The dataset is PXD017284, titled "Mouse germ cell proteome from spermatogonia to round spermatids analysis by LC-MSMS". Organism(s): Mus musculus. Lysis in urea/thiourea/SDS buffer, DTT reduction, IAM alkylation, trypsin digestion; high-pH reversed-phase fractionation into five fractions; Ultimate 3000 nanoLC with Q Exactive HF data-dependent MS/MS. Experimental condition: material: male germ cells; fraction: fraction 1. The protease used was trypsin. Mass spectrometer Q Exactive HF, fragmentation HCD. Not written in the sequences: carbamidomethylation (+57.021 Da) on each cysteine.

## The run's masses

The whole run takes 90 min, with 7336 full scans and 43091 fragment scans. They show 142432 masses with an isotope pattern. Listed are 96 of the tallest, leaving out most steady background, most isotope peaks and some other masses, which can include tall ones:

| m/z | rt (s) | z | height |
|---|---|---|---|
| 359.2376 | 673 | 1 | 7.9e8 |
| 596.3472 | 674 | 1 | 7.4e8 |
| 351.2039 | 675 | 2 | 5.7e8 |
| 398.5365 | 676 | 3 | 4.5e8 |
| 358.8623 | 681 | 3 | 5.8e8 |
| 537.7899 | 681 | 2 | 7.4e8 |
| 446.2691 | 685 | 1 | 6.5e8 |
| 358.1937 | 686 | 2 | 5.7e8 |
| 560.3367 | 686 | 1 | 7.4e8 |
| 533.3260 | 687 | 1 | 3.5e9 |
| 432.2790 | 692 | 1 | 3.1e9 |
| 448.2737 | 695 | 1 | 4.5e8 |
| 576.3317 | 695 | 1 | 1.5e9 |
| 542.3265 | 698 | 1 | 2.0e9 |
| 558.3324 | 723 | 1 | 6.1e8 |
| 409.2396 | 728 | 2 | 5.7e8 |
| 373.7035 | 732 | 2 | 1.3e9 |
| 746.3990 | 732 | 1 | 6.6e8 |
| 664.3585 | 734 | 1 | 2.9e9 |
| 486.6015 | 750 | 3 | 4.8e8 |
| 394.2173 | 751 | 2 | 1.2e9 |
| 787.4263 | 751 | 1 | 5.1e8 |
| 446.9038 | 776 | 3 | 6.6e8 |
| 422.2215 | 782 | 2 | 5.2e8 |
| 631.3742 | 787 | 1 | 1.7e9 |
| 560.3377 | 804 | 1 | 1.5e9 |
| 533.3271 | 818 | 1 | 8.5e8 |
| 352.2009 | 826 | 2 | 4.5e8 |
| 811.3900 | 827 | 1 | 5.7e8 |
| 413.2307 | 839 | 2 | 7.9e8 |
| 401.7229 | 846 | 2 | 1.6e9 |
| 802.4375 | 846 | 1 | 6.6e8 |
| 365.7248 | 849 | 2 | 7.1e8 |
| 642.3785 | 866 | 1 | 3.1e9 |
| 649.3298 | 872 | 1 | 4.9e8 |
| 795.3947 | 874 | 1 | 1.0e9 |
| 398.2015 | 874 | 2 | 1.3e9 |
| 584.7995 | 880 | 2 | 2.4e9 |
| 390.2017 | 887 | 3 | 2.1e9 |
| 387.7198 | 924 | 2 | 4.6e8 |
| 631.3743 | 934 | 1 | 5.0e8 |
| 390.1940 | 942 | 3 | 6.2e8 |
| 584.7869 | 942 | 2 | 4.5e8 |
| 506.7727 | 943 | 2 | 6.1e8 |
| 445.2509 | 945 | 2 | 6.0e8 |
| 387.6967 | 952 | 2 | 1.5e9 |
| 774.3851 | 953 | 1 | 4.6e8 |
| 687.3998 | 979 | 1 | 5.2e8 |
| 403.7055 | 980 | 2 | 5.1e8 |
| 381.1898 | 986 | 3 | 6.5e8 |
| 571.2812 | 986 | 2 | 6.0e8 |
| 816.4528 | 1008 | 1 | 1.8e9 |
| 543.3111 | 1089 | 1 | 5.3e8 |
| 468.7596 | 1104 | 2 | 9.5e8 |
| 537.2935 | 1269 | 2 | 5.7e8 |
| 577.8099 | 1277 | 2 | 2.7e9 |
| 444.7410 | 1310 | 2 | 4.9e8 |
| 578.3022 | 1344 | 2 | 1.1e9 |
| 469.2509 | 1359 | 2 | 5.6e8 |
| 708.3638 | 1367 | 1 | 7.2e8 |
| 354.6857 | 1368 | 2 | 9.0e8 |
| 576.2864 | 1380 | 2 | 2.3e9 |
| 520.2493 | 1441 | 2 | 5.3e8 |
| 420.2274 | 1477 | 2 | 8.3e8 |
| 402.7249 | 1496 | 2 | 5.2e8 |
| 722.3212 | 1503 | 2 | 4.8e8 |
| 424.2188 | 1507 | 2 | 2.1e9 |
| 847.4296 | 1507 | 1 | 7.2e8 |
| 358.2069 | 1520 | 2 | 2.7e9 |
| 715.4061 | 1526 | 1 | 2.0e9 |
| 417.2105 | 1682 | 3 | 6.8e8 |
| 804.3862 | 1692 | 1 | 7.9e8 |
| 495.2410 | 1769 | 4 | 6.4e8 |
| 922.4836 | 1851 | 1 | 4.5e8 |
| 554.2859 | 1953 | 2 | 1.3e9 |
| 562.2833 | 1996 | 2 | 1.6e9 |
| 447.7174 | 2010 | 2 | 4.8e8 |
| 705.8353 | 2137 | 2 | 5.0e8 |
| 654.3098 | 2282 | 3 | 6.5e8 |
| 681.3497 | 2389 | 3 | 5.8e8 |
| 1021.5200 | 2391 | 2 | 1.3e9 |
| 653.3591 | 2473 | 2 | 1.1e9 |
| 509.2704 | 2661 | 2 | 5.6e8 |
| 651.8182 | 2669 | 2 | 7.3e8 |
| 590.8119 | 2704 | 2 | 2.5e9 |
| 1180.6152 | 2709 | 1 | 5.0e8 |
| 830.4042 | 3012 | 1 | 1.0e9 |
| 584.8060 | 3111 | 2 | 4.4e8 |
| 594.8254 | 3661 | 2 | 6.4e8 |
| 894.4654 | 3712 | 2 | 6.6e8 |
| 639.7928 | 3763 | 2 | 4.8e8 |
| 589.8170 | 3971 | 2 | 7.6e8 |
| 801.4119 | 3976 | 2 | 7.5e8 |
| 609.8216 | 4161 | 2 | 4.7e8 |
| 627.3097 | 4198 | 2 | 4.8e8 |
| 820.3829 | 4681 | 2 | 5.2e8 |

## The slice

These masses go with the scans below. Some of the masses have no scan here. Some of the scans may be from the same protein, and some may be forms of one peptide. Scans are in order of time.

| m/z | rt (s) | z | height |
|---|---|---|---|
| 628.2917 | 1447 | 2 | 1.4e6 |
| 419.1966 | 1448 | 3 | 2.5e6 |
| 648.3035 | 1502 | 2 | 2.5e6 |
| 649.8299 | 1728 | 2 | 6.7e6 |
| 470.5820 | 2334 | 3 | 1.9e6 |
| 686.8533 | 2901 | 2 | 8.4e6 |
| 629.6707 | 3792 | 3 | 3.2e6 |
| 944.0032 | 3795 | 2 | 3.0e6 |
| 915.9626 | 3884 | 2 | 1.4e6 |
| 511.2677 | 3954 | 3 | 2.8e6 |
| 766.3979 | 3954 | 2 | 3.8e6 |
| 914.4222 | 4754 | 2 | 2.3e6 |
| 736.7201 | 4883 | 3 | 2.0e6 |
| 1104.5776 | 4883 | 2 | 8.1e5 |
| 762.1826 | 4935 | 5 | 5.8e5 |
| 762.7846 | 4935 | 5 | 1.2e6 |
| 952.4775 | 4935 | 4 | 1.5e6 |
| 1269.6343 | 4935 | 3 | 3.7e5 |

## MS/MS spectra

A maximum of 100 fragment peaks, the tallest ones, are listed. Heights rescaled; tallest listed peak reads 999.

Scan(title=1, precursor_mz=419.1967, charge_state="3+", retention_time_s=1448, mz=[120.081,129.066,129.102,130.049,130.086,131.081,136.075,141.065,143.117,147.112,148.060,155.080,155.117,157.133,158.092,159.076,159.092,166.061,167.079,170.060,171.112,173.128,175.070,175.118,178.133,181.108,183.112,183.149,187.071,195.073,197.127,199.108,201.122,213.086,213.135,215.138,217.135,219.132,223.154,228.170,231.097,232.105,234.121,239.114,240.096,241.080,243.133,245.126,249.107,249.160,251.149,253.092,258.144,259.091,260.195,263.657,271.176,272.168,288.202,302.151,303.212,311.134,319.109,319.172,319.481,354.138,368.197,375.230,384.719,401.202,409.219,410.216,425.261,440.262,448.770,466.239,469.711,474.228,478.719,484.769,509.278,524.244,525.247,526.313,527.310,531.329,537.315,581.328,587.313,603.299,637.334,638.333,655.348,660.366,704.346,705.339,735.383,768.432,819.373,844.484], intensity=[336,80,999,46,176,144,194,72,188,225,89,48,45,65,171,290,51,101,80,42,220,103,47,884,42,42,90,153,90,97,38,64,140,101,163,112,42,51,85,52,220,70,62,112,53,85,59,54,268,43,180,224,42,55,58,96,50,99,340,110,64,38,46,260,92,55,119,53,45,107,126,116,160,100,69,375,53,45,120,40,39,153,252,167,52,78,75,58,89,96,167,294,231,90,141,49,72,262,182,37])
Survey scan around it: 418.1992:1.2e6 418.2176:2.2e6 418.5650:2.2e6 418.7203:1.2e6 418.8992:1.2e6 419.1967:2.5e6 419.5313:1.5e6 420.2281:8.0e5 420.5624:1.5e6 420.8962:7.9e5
Assignment: DALHDTHFGSR
Confidence in the match: near certain
Other contenders: none found
Source protein: Phosphatidylinositol 4-phosphate 3-kinase C2 domain-containing subunit alpha (Pik3c2a, Q61194)
Explained peaks: 120.081 = imm. F, 158.092 = y1-NH3+, 159.076 = a2+, 175.118 = y1+, 187.071 = b2+, 245.126 = y2-NH3+, 302.151 = y5++, 319.172 = y3+, 319.481 = y8+++, 354.138 = internal-HDT, 466.239 = y4+, 469.711 = y8-H2O++, 478.719 = y8++, 603.299 = y5+, 704.346 = y6+, 819.373 = y7+

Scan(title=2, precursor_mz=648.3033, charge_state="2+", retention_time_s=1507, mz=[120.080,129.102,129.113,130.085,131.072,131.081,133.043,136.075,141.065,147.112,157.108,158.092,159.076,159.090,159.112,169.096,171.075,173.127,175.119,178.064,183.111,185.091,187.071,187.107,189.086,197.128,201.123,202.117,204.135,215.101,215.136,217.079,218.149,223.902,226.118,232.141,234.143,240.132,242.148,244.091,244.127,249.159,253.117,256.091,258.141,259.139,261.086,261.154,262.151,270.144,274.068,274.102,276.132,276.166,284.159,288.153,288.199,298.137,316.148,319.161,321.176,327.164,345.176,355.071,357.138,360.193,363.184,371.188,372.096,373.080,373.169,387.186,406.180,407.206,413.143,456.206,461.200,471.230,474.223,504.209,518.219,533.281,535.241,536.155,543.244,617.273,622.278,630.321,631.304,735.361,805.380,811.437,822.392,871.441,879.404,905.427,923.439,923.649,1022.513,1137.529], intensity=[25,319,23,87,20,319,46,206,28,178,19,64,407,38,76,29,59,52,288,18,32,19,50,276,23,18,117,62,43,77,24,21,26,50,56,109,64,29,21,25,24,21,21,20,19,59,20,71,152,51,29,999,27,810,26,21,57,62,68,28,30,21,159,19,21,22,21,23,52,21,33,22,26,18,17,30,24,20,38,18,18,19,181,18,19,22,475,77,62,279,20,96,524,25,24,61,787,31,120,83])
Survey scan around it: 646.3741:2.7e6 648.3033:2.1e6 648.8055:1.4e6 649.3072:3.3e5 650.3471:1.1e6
Assignment: SADVTSLSGSDTR
Confidence in the match: near certain
Other contenders: none found
Source protein: Phosphatidylinositol 4-phosphate 3-kinase C2 domain-containing subunit alpha (Pik3c2a, Q61194)
Explained peaks: 129.113 = imm. R, 131.081 = a2+, 141.065 = b2-H2O+, 157.108 = y1-H2O+, 158.092 = y1-NH3+, 159.076 = b2+, 171.075 = internal-TS-H2O, 173.127 = internal-VT-CO, 175.119 = y1+, 183.111 = internal-VT-H2O, 187.071 = internal-AD, 187.107 = internal-DV-CO, 189.086 = internal-TS, 201.123 = internal-VT, 215.101 = internal-DV, 256.091 = b3-H2O+, 259.139 = y2-NH3+, 270.144 = internal-VTS-H2O, 274.102 = b3+, 276.166 = y2+, 288.153 = internal-VTS, 298.137 = internal-DVT-H2O, 316.148 = internal-DVT, 345.176 = a4+, 373.169 = b4+, 387.186 = internal-ADVT, 456.206 = b5-H2O+, 461.200 = y4-NH3+, 474.223 = b5+, 518.219 = y5-NH3+, 535.241 = y5+, 543.244 = b6-H2O+, 622.278 = y6+, 735.361 = y7+, 822.392 = y8+, 905.427 = b10+, 923.439 = y9+, 1022.513 = y10+, 1137.529 = y11+

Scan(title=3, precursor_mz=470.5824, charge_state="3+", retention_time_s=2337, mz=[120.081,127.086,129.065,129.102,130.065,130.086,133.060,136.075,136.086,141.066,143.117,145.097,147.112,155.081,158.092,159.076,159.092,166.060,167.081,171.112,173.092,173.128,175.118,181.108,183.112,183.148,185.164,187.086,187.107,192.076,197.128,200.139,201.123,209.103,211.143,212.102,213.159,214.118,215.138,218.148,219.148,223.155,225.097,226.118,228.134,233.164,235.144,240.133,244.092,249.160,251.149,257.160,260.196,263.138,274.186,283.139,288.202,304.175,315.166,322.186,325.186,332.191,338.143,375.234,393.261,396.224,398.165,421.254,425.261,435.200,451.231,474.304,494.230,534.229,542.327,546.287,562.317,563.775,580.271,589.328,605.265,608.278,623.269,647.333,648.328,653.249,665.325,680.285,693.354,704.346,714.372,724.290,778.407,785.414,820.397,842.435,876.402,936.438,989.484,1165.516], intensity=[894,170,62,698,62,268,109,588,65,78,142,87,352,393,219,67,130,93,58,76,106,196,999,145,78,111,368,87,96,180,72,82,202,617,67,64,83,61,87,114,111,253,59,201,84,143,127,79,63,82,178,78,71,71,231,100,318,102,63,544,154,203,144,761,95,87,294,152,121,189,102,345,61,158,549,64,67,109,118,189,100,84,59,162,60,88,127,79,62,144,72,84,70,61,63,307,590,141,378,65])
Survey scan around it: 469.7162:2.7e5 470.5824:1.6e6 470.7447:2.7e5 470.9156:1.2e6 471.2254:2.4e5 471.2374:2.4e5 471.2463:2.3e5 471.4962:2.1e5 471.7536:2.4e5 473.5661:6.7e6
Assignment: VLAHIGDDDVTVR
Confidence in the match: near certain
Other contenders: none found
Source protein: Disintegrin and metalloproteinase domain-containing protein 17 (Adam17, Q9Z0F8)
Explained peaks: 158.092 = y1-NH3+, 175.118 = y1+, 185.164 = a2+, 213.159 = b2+, 257.160 = y2-NH3+, 274.186 = y2+, 322.186 = internal-LAH, 375.234 = y3+, 393.261 = a4+, 421.254 = b4+, 474.304 = y4+, 563.775 = y10++, 589.328 = y5+, 876.402 = y8+, 936.438 = b9+, 989.484 = y9+

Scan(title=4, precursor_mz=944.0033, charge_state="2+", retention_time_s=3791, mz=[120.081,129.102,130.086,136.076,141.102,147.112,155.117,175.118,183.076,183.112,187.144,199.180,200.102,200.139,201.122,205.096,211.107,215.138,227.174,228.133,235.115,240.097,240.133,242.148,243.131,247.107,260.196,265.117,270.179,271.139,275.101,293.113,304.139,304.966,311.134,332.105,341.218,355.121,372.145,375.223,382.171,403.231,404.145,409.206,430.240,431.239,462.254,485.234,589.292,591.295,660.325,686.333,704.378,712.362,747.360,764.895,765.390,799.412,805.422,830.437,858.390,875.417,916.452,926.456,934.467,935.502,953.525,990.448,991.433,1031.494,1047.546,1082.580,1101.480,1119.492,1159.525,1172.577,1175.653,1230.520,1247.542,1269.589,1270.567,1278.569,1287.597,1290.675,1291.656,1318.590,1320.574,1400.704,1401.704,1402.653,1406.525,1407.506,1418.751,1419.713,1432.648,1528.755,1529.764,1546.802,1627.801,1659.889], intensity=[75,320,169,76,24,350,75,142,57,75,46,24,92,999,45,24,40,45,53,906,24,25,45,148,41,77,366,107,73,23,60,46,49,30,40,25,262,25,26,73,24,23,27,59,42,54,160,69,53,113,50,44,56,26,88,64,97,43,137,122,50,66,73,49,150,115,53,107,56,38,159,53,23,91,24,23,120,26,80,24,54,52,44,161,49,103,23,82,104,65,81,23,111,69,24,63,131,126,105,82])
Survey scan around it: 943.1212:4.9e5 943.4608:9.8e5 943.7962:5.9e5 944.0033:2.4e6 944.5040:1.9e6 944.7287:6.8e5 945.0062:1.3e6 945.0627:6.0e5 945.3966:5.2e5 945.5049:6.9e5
Assignment: NIIQQDKLETLESDIK
Confidence in the match: near certain
Other contenders: none found
Source protein: Phosphatidylinositol 4-phosphate 3-kinase C2 domain-containing subunit alpha (Pik3c2a, Q61194)
Explained peaks: 129.102 = y1-H2O+, 130.086 = y1-NH3+, 147.112 = y1+, 187.144 = internal-TL-CO, 199.180 = internal-II-CO, 200.139 = a2+, 211.107 = b2-NH3+, 215.138 = internal-TL, 227.174 = internal-II, 228.133 = b2+, 242.148 = internal-IQ, 243.131 = internal-LE, 260.196 = y2+, 332.105 = internal-ESD, 341.218 = b3+, 375.223 = y3+, 462.254 = y4+, 485.234 = internal-IQQD, 591.295 = y5+, 704.378 = y6+, 712.362 = b6+, 764.895 = y13-H2O++, 765.390 = y13-NH3++, 805.422 = y7+, 830.437 = y14++, 916.452 = y8-H2O+, 934.467 = y8+, 935.502 = parent-NH3++, 953.525 = b8+, 1047.546 = y9+, 1082.580 = b9+, 1175.653 = y10+, 1290.675 = y11+, 1400.704 = y12-H2O+, 1401.704 = y12-NH3+, 1418.751 = y12+, 1528.755 = y13-H2O+, 1529.764 = y13-NH3+, 1546.802 = y13+, 1627.801 = b14+, 1659.889 = y14+

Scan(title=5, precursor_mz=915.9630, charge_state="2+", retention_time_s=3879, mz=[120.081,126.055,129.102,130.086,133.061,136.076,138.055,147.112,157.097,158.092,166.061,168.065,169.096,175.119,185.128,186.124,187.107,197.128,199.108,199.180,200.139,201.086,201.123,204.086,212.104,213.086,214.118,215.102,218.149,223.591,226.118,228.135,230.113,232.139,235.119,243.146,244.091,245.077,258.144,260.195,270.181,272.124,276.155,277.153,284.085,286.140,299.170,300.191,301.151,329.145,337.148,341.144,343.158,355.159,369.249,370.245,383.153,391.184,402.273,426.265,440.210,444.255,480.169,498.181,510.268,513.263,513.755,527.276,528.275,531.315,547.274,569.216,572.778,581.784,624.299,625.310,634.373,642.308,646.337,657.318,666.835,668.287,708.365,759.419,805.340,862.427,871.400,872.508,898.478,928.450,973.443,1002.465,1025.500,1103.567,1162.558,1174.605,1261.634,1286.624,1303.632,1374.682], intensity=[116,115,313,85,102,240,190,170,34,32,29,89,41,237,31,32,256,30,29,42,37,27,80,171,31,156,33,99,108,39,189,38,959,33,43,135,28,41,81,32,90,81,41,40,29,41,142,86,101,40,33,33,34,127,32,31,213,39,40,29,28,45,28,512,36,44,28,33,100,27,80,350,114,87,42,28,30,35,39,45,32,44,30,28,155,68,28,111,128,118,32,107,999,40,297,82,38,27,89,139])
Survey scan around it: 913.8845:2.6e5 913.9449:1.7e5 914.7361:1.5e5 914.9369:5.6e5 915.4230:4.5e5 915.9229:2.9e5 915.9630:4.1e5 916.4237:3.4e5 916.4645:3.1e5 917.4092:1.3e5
Assignment: DVNKAEALQMEAEALAK
Confidence in the match: near certain
Other contenders: none found
Source protein: Phosphatidylinositol 4-phosphate 3-kinase C2 domain-containing subunit alpha (Pik3c2a, Q61194)
Explained peaks: 129.102 = y1-H2O+, 130.086 = y1-NH3+, 147.112 = y1+, 187.107 = a2+, 200.139 = y2-H2O+, 201.123 = y2-NH3+, 215.102 = b2+, 218.149 = y2+, 301.151 = a3+, 329.145 = b3+, 402.273 = y4+, 440.210 = b4-NH3+, 510.268 = b5-H2O+, 528.275 = b5+, 531.315 = y5+, 642.308 = b12-NH3++, 657.318 = b6+, 862.427 = y8+, 1103.567 = y10+, 1174.605 = y11+, 1286.624 = y12-NH3+, 1303.632 = y12+, 1374.682 = y13+

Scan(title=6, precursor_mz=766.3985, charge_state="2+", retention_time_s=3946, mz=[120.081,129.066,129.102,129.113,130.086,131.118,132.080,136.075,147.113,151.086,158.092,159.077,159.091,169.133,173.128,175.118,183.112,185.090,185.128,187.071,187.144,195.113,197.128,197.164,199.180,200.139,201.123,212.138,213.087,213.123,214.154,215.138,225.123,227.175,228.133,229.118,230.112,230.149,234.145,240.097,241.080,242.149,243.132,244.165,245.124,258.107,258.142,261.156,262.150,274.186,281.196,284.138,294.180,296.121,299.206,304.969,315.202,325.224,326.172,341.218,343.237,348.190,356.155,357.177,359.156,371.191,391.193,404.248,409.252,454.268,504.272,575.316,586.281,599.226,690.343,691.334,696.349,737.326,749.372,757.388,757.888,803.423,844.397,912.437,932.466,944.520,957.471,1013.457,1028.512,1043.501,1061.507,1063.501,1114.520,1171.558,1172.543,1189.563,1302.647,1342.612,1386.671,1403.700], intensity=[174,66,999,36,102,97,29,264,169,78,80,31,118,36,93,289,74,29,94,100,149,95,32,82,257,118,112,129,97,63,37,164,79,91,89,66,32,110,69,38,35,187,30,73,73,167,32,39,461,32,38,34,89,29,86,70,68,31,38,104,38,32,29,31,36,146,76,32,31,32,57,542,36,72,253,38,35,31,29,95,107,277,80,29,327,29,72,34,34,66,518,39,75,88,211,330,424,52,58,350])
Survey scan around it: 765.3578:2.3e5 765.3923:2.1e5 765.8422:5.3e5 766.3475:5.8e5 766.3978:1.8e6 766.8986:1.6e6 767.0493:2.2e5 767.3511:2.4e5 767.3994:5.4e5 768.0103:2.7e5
Assignment: KTLQEEIDALESR
Confidence in the match: near certain
Other contenders: none found
Source protein: Prefoldin subunit 4 (Pfdn4, Q3UWL8)
Explained peaks: 129.113 = imm. R, 158.092 = y1-NH3+, 159.077 = internal-DA-CO, 175.118 = y1+, 185.128 = internal-AL, 187.071 = internal-DA, 187.144 = internal-TL-CO, 197.128 = internal-TL-H2O, 201.123 = internal-ID-CO, 212.138 = b2-H2O+, 213.123 = b2-NH3+, 214.154 = internal-LQ-CO, 215.138 = internal-TL, 225.123 = internal-EI-H2O, 229.118 = internal-ID, 230.112 = internal-QE-CO, 230.149 = b2+, 240.097 = internal-QE-H2O, 242.149 = internal-LQ, 243.132 = internal-EI, 245.124 = y2-NH3+, 258.107 = internal-QE, 262.150 = y2+, 325.224 = b3-H2O+, 343.237 = b3+, 371.191 = internal-LQE, 391.193 = y3+, 454.268 = b4-NH3+, 504.272 = y4+, 575.316 = y5+, 586.281 = y10-H2O++, 690.343 = y6+, 757.388 = parent-H2O++, 757.888 = parent-NH3++, 803.423 = y7+, 932.466 = y8+, 1028.512 = b9+, 1043.501 = y9-H2O+, 1061.507 = y9+, 1171.558 = y10-H2O+, 1172.543 = y10-NH3+, 1189.563 = y10+, 1302.647 = y11+, 1386.671 = y12-NH3+, 1403.700 = y12+

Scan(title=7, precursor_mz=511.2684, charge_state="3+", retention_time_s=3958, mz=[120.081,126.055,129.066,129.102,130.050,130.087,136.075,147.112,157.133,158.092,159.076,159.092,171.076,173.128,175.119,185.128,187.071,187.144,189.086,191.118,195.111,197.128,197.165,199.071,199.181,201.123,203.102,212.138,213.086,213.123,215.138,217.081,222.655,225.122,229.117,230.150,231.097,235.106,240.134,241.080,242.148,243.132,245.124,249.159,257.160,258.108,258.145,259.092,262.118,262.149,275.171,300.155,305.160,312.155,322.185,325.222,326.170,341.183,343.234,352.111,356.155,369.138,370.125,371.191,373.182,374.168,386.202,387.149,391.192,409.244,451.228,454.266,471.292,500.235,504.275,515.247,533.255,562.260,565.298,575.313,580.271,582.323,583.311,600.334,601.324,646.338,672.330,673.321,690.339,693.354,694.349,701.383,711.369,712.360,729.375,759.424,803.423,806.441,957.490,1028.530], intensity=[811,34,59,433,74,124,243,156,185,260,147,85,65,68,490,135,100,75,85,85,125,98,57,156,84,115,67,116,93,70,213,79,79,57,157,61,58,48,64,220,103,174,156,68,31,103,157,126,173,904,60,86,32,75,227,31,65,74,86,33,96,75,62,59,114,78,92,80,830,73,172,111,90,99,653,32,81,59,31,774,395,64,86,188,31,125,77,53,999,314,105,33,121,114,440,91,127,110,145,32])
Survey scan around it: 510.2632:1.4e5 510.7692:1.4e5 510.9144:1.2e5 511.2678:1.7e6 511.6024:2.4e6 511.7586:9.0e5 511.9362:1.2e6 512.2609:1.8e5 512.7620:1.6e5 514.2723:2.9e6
Same neutral mass as scan 6, in a different charge state and at about the same time. Shared peaks include that scan's b9+, y1+, y2+, y3+, y4+, y5+, y6+ and y7+.
Assignment: KTLQEEIDALESR
Confidence in the match: near certain
Other contenders: none found
Source protein: Prefoldin subunit 4 (Pfdn4, Q3UWL8)
Explained peaks: 157.133 = internal-AL-CO, 158.092 = y1-NH3+, 159.076 = internal-DA-CO, 175.119 = y1+, 185.128 = internal-AL, 187.071 = internal-DA, 187.144 = internal-TL-CO, 189.086 = internal-ES-CO, 197.128 = internal-TL-H2O, 199.071 = internal-ES-H2O, 201.123 = internal-ID-CO, 212.138 = b2-H2O+, 213.123 = b2-NH3+, 215.138 = internal-TL, 217.081 = internal-ES, 225.122 = internal-EI-H2O, 229.117 = internal-ID, 230.150 = b2+, 231.097 = internal-EE-CO, 241.080 = internal-EE-H2O, 242.148 = internal-LQ, 243.132 = internal-EI, 245.124 = y2-NH3+, 258.108 = internal-QE, 259.092 = internal-EE, 262.149 = y2+, 300.155 = internal-IDA, 325.222 = b3-H2O+, 343.234 = b3+, 369.138 = internal-QEE-H2O, 371.191 = internal-LQE, 373.182 = y3-H2O+, 374.168 = y3-NH3+, 387.149 = internal-QEE, 391.192 = y3+, 454.266 = b4-NH3+, 471.292 = b4+, 500.235 = internal-LQEE, 504.275 = y4+, 575.313 = y5+, 582.323 = b5-H2O+, 583.311 = b5-NH3+, 600.334 = b5+, 672.330 = y6-H2O+, 690.339 = y6+, 701.383 = a6+, 711.369 = b6-H2O+, 729.375 = b6+, 803.423 = y7+, 957.490 = b8+, 1028.530 = b9+

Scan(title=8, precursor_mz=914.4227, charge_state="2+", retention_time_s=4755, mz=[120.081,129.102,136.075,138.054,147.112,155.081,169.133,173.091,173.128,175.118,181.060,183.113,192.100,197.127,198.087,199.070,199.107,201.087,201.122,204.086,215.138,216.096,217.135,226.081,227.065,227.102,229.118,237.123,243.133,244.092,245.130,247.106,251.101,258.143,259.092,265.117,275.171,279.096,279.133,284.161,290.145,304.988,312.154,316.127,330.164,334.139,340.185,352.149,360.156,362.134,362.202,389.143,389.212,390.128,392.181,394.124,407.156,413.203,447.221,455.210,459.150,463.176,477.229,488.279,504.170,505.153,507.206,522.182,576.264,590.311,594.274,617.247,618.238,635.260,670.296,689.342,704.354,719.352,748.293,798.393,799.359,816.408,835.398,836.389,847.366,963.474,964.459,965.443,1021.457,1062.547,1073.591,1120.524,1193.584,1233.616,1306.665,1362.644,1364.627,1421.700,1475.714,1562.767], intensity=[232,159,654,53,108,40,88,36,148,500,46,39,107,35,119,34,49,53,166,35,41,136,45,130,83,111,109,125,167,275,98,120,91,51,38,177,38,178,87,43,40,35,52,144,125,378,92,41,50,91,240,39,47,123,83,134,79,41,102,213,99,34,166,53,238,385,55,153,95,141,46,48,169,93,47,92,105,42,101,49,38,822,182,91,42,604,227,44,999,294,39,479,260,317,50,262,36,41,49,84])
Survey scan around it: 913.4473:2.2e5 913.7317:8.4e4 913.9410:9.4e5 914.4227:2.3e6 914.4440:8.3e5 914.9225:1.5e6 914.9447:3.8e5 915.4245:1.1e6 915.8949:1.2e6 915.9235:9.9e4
Assignment: QDYDLMVFPELDSQK
Confidence in the match: near certain
Other contenders: none found
Source protein: Phosphatidylinositol 4-phosphate 3-kinase C2 domain-containing subunit alpha (Pik3c2a, Q61194)
Explained peaks: 120.081 = imm. F, 129.102 = y1-H2O+, 136.075 = imm. Y, 147.112 = y1+, 199.107 = internal-PE-CO, 201.122 = internal-DL-CO, 215.138 = internal-EL-CO, 216.096 = a2+, 217.135 = internal-LM-CO, 226.081 = b2-H2O+, 227.065 = b2-NH3+, 227.102 = internal-PE, 229.118 = internal-DL, 243.133 = internal-EL, 244.092 = b2+, 245.130 = internal-LM, 251.101 = internal-DY-CO, 258.143 = y2-NH3+, 275.171 = y2+, 279.096 = internal-DY, 340.185 = internal-PEL, 360.156 = internal-DLM, 362.202 = y3+, 389.143 = b3-H2O+, 390.128 = b3-NH3+, 392.181 = internal-YDL, 394.124 = internal-DYD, 407.156 = b3+, 455.210 = internal-PELD, 477.229 = y4+, 504.170 = b4-H2O+, 505.153 = b4-NH3+, 507.206 = internal-DYDL, 522.182 = b4+, 590.311 = y5+, 618.238 = b5-NH3+, 635.260 = b5+, 719.352 = y6+, 748.293 = b6-H2O+, 798.393 = y7-H2O+, 816.408 = y7+, 847.366 = b7-H2O+, 963.474 = y8+, 1062.547 = y9+, 1193.584 = y10+, 1306.665 = y11+, 1421.700 = y12+

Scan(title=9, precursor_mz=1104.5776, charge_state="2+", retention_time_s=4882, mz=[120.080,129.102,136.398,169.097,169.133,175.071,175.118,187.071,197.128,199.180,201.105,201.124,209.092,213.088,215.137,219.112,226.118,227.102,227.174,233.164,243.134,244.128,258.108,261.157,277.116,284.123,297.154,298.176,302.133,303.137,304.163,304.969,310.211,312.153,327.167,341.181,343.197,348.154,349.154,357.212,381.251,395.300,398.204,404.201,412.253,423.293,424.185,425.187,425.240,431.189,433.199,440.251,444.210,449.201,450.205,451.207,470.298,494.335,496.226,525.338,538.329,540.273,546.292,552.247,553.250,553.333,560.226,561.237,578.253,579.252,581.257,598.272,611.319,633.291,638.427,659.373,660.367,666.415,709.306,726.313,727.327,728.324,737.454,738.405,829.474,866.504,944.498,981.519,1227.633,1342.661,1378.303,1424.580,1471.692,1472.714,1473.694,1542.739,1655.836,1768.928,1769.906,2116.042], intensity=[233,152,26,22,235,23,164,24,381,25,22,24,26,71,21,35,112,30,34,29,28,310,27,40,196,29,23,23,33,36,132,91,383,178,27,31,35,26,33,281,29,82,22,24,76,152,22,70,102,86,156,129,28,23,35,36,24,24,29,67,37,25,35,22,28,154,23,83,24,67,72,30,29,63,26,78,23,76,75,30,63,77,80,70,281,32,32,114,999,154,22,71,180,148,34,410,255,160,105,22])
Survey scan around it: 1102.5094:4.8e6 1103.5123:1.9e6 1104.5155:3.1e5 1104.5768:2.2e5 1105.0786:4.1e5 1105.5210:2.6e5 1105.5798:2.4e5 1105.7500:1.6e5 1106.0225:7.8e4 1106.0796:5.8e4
Assignment: KDPVLLAEDPWDAVLLEER
Confidence in the match: near certain
Other contenders: none found
Source protein: Phosphatidylinositol 4-phosphate 3-kinase C2 domain-containing subunit alpha (Pik3c2a, Q61194)
Explained peaks: 169.133 = internal-PV-CO, 175.118 = y1+, 187.071 = internal-DA, 197.128 = internal-PV, 199.180 = internal-LL-CO, 213.088 = internal-DP, 215.137 = internal-LE-CO, 226.118 = b2-H2O+, 227.102 = b2-NH3+, 227.174 = internal-LL, 243.134 = internal-LE, 244.128 = b2+, 304.163 = y2+, 310.211 = internal-PVL, 312.153 = internal-DPV, 341.181 = b3+, 412.253 = a4+, 423.293 = internal-PVLL, 425.240 = internal-DPVL, 433.199 = y3+, 440.251 = b4+, 494.335 = internal-PVLLA, 525.338 = a5+, 546.292 = y4+, 553.333 = b5+, 659.373 = y5+, 666.415 = b6+, 737.454 = b7+, 829.474 = y7+, 866.504 = b8+, 944.498 = y8+, 981.519 = b9+, 1227.633 = y10+, 1342.661 = y11+, 1471.692 = y12+, 1542.739 = y13+, 1655.836 = y14+, 1768.928 = y15+

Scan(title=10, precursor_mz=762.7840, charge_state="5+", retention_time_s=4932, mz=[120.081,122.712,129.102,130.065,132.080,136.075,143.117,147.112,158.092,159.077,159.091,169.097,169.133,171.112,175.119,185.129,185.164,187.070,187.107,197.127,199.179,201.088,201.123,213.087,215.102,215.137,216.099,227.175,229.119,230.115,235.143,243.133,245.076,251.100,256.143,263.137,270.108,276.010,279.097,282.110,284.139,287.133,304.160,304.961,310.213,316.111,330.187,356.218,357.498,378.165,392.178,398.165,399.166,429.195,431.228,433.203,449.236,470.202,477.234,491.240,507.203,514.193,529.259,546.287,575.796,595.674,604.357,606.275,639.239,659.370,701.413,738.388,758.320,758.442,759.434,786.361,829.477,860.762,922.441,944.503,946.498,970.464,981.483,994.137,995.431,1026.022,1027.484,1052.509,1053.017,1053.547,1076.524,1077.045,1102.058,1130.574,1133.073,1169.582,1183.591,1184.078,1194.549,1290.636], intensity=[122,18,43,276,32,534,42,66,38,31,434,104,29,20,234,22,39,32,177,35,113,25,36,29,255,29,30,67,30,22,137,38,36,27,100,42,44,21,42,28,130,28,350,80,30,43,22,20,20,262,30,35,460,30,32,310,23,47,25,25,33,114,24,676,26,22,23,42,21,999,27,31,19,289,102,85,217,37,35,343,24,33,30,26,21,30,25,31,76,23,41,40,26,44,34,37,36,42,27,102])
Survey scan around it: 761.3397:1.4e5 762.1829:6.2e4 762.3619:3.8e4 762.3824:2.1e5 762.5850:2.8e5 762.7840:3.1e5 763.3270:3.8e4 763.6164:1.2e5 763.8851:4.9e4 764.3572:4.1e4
Assignment: VDYVEVLEHEEEKKDPVLLAEDPWDAVLLEER selected as M+3
Confidence in the match: near certain
Other contenders: none found
Source protein: Phosphatidylinositol 4-phosphate 3-kinase C2 domain-containing subunit alpha (Pik3c2a, Q61194)
Explained peaks: 136.075 = imm. Y, 143.117 = internal-AV-CO, 158.092 = y1-NH3+, 159.077 = internal-DA-CO, 159.091 = imm. W, 169.133 = internal-PV-CO, 171.112 = internal-AV, 175.119 = y1+, 185.129 = internal-LA, 187.070 = internal-DA, 187.107 = a2+, 197.127 = internal-PV, 199.179 = internal-LL-CO, 201.088 = internal-AE, 201.123 = internal-VE-CO, 213.087 = internal-DP, 215.102 = b2+, 215.137 = internal-LE-CO, 227.175 = internal-LL, 229.119 = internal-VE, 235.143 = internal-YV-CO, 243.133 = internal-LE, 245.076 = internal-ED, 251.100 = internal-DY-CO, 256.143 = internal-PW-CO, 263.137 = internal-YV, 279.097 = internal-DY, 284.139 = internal-PW, 287.133 = y2-NH3+, 304.160 = y2+, 310.213 = internal-PVL, 316.111 = internal-AED, 330.187 = y5++, 356.218 = internal-LLE, 378.165 = b3+, 392.178 = internal-YVE, 399.166 = internal-DPW, 429.195 = internal-LAED, 433.203 = y3+, 449.236 = a4+, 470.202 = internal-PWDA, 477.234 = b4+, 514.193 = internal-DPWD, 529.259 = y4-NH3+, 546.287 = y4+, 606.275 = b5+, 659.370 = y5+, 758.442 = y6+, 829.477 = y7+, 860.762 = b22+++, 944.503 = y8+, 970.464 = b16++, 1130.574 = y9+, 1133.073 = b19++, 1290.636 = b22++

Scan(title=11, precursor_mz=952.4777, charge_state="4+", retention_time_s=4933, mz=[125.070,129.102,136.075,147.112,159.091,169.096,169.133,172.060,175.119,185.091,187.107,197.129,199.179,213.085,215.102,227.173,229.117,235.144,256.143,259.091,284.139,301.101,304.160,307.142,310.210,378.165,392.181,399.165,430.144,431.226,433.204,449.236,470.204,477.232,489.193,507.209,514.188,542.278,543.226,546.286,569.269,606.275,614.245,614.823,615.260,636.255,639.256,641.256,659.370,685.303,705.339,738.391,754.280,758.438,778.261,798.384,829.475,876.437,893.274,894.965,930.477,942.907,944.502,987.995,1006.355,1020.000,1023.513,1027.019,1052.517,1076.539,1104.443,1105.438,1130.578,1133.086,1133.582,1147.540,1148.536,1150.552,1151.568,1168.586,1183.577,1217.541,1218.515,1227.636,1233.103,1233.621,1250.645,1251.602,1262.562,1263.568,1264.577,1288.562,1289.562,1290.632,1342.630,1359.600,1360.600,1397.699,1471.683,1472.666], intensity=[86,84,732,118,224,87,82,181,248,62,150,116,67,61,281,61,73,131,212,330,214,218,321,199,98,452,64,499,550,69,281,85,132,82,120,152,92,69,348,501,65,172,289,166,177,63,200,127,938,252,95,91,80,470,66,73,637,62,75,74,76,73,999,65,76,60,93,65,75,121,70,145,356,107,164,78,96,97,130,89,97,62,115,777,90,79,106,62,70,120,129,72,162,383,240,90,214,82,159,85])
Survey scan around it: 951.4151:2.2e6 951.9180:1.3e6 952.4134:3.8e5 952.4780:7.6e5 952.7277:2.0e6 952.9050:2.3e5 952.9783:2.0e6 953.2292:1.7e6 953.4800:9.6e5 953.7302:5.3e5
Relative to scan 9, the neutral mass is about 1598.74 Da heavier. Shared peaks include that scan's y1+, y2+, y3+, y4+, y5+, y7+, y8+ and y10+.
Assignment: VDYVEVLEHEEEKKDPVLLAEDPWDAVLLEER
Confidence in the match: near certain
Other contenders: none found
Source protein: Phosphatidylinositol 4-phosphate 3-kinase C2 domain-containing subunit alpha (Pik3c2a, Q61194)
Explained peaks: 136.075 = imm. Y, 159.091 = imm. W, 169.133 = internal-PV-CO, 175.119 = y1+, 185.091 = internal-DP-CO, 187.107 = a2+, 197.129 = internal-PV, 199.179 = internal-LL-CO, 213.085 = internal-DP, 215.102 = b2+, 227.173 = internal-LL, 229.117 = internal-VE, 256.143 = internal-PW-CO, 259.091 = internal-EE, 284.139 = internal-PW, 304.160 = y2+, 310.210 = internal-PVL, 378.165 = b3+, 392.181 = internal-YVE, 399.165 = internal-DPW, 433.204 = y3+, 449.236 = a4+, 470.204 = internal-PWDA, 477.232 = b4+, 507.209 = internal-DYVE, 514.188 = internal-DPWD, 546.286 = y4+, 569.269 = internal-PWDAV, 606.275 = b5+, 659.370 = y5+, 705.339 = b6+, 758.438 = y6+, 829.475 = y7+, 876.437 = y15-NH3++, 944.502 = y8+, 1020.000 = b17++, 1076.539 = b18++, 1130.578 = y9+, 1133.086 = b19++, 1133.582 = b19++ 13C, 1227.636 = y10+, 1290.632 = b22++

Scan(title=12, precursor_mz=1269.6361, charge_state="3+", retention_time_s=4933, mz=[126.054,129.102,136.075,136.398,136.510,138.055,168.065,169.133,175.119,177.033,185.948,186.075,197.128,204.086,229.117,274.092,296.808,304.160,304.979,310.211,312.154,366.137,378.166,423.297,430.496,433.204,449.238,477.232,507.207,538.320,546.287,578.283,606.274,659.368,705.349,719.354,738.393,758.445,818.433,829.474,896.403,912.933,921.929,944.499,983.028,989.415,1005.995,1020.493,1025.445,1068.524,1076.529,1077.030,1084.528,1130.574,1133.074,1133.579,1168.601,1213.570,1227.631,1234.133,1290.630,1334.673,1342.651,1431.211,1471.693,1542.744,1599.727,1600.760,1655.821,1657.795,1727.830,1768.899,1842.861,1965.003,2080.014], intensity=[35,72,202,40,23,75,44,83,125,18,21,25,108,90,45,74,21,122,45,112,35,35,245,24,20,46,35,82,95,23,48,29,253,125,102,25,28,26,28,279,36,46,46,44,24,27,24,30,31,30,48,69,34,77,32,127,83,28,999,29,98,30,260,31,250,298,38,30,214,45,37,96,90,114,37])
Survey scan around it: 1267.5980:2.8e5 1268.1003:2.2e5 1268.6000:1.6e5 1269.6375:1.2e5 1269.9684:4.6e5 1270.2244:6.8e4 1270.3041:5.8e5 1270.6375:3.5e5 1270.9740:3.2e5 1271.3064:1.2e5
The same neutral mass as scan 11, in a different charge state and at about the same time. Shared peaks include scan 11's y3+, y4+, y5+, y6+, y7+, y8+, y9+ and y10+.
Assignment: VDYVEVLEHEEEKKDPVLLAEDPWDAVLLEER
Confidence in the match: near certain
Other contenders: none found
Source protein: Phosphatidylinositol 4-phosphate 3-kinase C2 domain-containing subunit alpha (Pik3c2a, Q61194)
Explained peaks: 136.075 = imm. Y, 169.133 = internal-PV-CO, 175.119 = y1+, 197.128 = internal-PV, 229.117 = internal-VE, 304.160 = y2+, 310.211 = internal-PVL, 312.154 = internal-DPV, 378.166 = b3+, 423.297 = internal-PVLL, 433.204 = y3+, 449.238 = a4+, 477.232 = b4+, 507.207 = internal-DYVE, 546.287 = y4+, 578.283 = a5+, 606.274 = b5+, 659.368 = y5+, 705.349 = b6+, 758.445 = y6+, 818.433 = b7+, 829.474 = y7+, 912.933 = b15-H2O++, 921.929 = b15++, 944.499 = y8+, 983.028 = y17++, 1076.529 = b18++, 1077.030 = b18++ 13C, 1084.528 = b9+, 1130.574 = y9+, 1133.074 = b19++, 1168.601 = b20++, 1213.570 = b10+, 1227.631 = y10+, 1290.630 = b22++, 1342.651 = y11+, 1471.693 = y12+, 1542.744 = y13+, 1599.727 = b13+, 1655.821 = y14+, 1727.830 = b14+, 1768.899 = y15+, 1842.861 = b15+, 1965.003 = y17+

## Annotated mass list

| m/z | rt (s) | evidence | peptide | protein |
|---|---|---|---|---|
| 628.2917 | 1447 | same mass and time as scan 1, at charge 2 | DALHDTHFGSR | Pik3c2a |
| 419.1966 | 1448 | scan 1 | DALHDTHFGSR | Pik3c2a |
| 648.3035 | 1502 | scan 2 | SADVTSLSGSDTR | Pik3c2a |
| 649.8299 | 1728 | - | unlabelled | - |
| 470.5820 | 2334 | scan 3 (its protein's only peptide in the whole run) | VLAHIGDDDVTVR | Adam17 (rests on one peptide) |
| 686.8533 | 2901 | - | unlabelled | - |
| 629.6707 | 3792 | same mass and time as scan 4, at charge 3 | NIIQQDKLETLESDIK | Pik3c2a |
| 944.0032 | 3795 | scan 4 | NIIQQDKLETLESDIK | Pik3c2a |
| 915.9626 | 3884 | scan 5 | DVNKAEALQMEAEALAK | Pik3c2a |
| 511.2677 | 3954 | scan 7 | KTLQEEIDALESR | Pfdn4 |
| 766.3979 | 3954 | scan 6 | KTLQEEIDALESR | Pfdn4 |
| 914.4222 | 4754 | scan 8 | QDYDLMVFPELDSQK | Pik3c2a |
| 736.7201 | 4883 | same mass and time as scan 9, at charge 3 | KDPVLLAEDPWDAVLLEER | Pik3c2a |
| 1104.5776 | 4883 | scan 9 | KDPVLLAEDPWDAVLLEER | Pik3c2a |
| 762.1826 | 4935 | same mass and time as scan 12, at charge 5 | VDYVEVLEHEEEKKDPVLLAEDPWDAVLLEER | Pik3c2a |
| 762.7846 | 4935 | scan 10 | VDYVEVLEHEEEKKDPVLLAEDPWDAVLLEER selected as M+3 | Pik3c2a |
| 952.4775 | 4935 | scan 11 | VDYVEVLEHEEEKKDPVLLAEDPWDAVLLEER | Pik3c2a |
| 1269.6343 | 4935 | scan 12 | VDYVEVLEHEEEKKDPVLLAEDPWDAVLLEER | Pik3c2a |

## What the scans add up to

- Scans 1, 2, 4, 5, 8, 9, 10, 11 and 12: 7 peptides of Phosphatidylinositol 4-phosphate 3-kinase C2 domain-containing subunit alpha (Pik3c2a, Q61194). These scans cover residues 25-41, 71-85, 283-314, 615-627, 857-872 and 1016-1026 of its 1686 residues.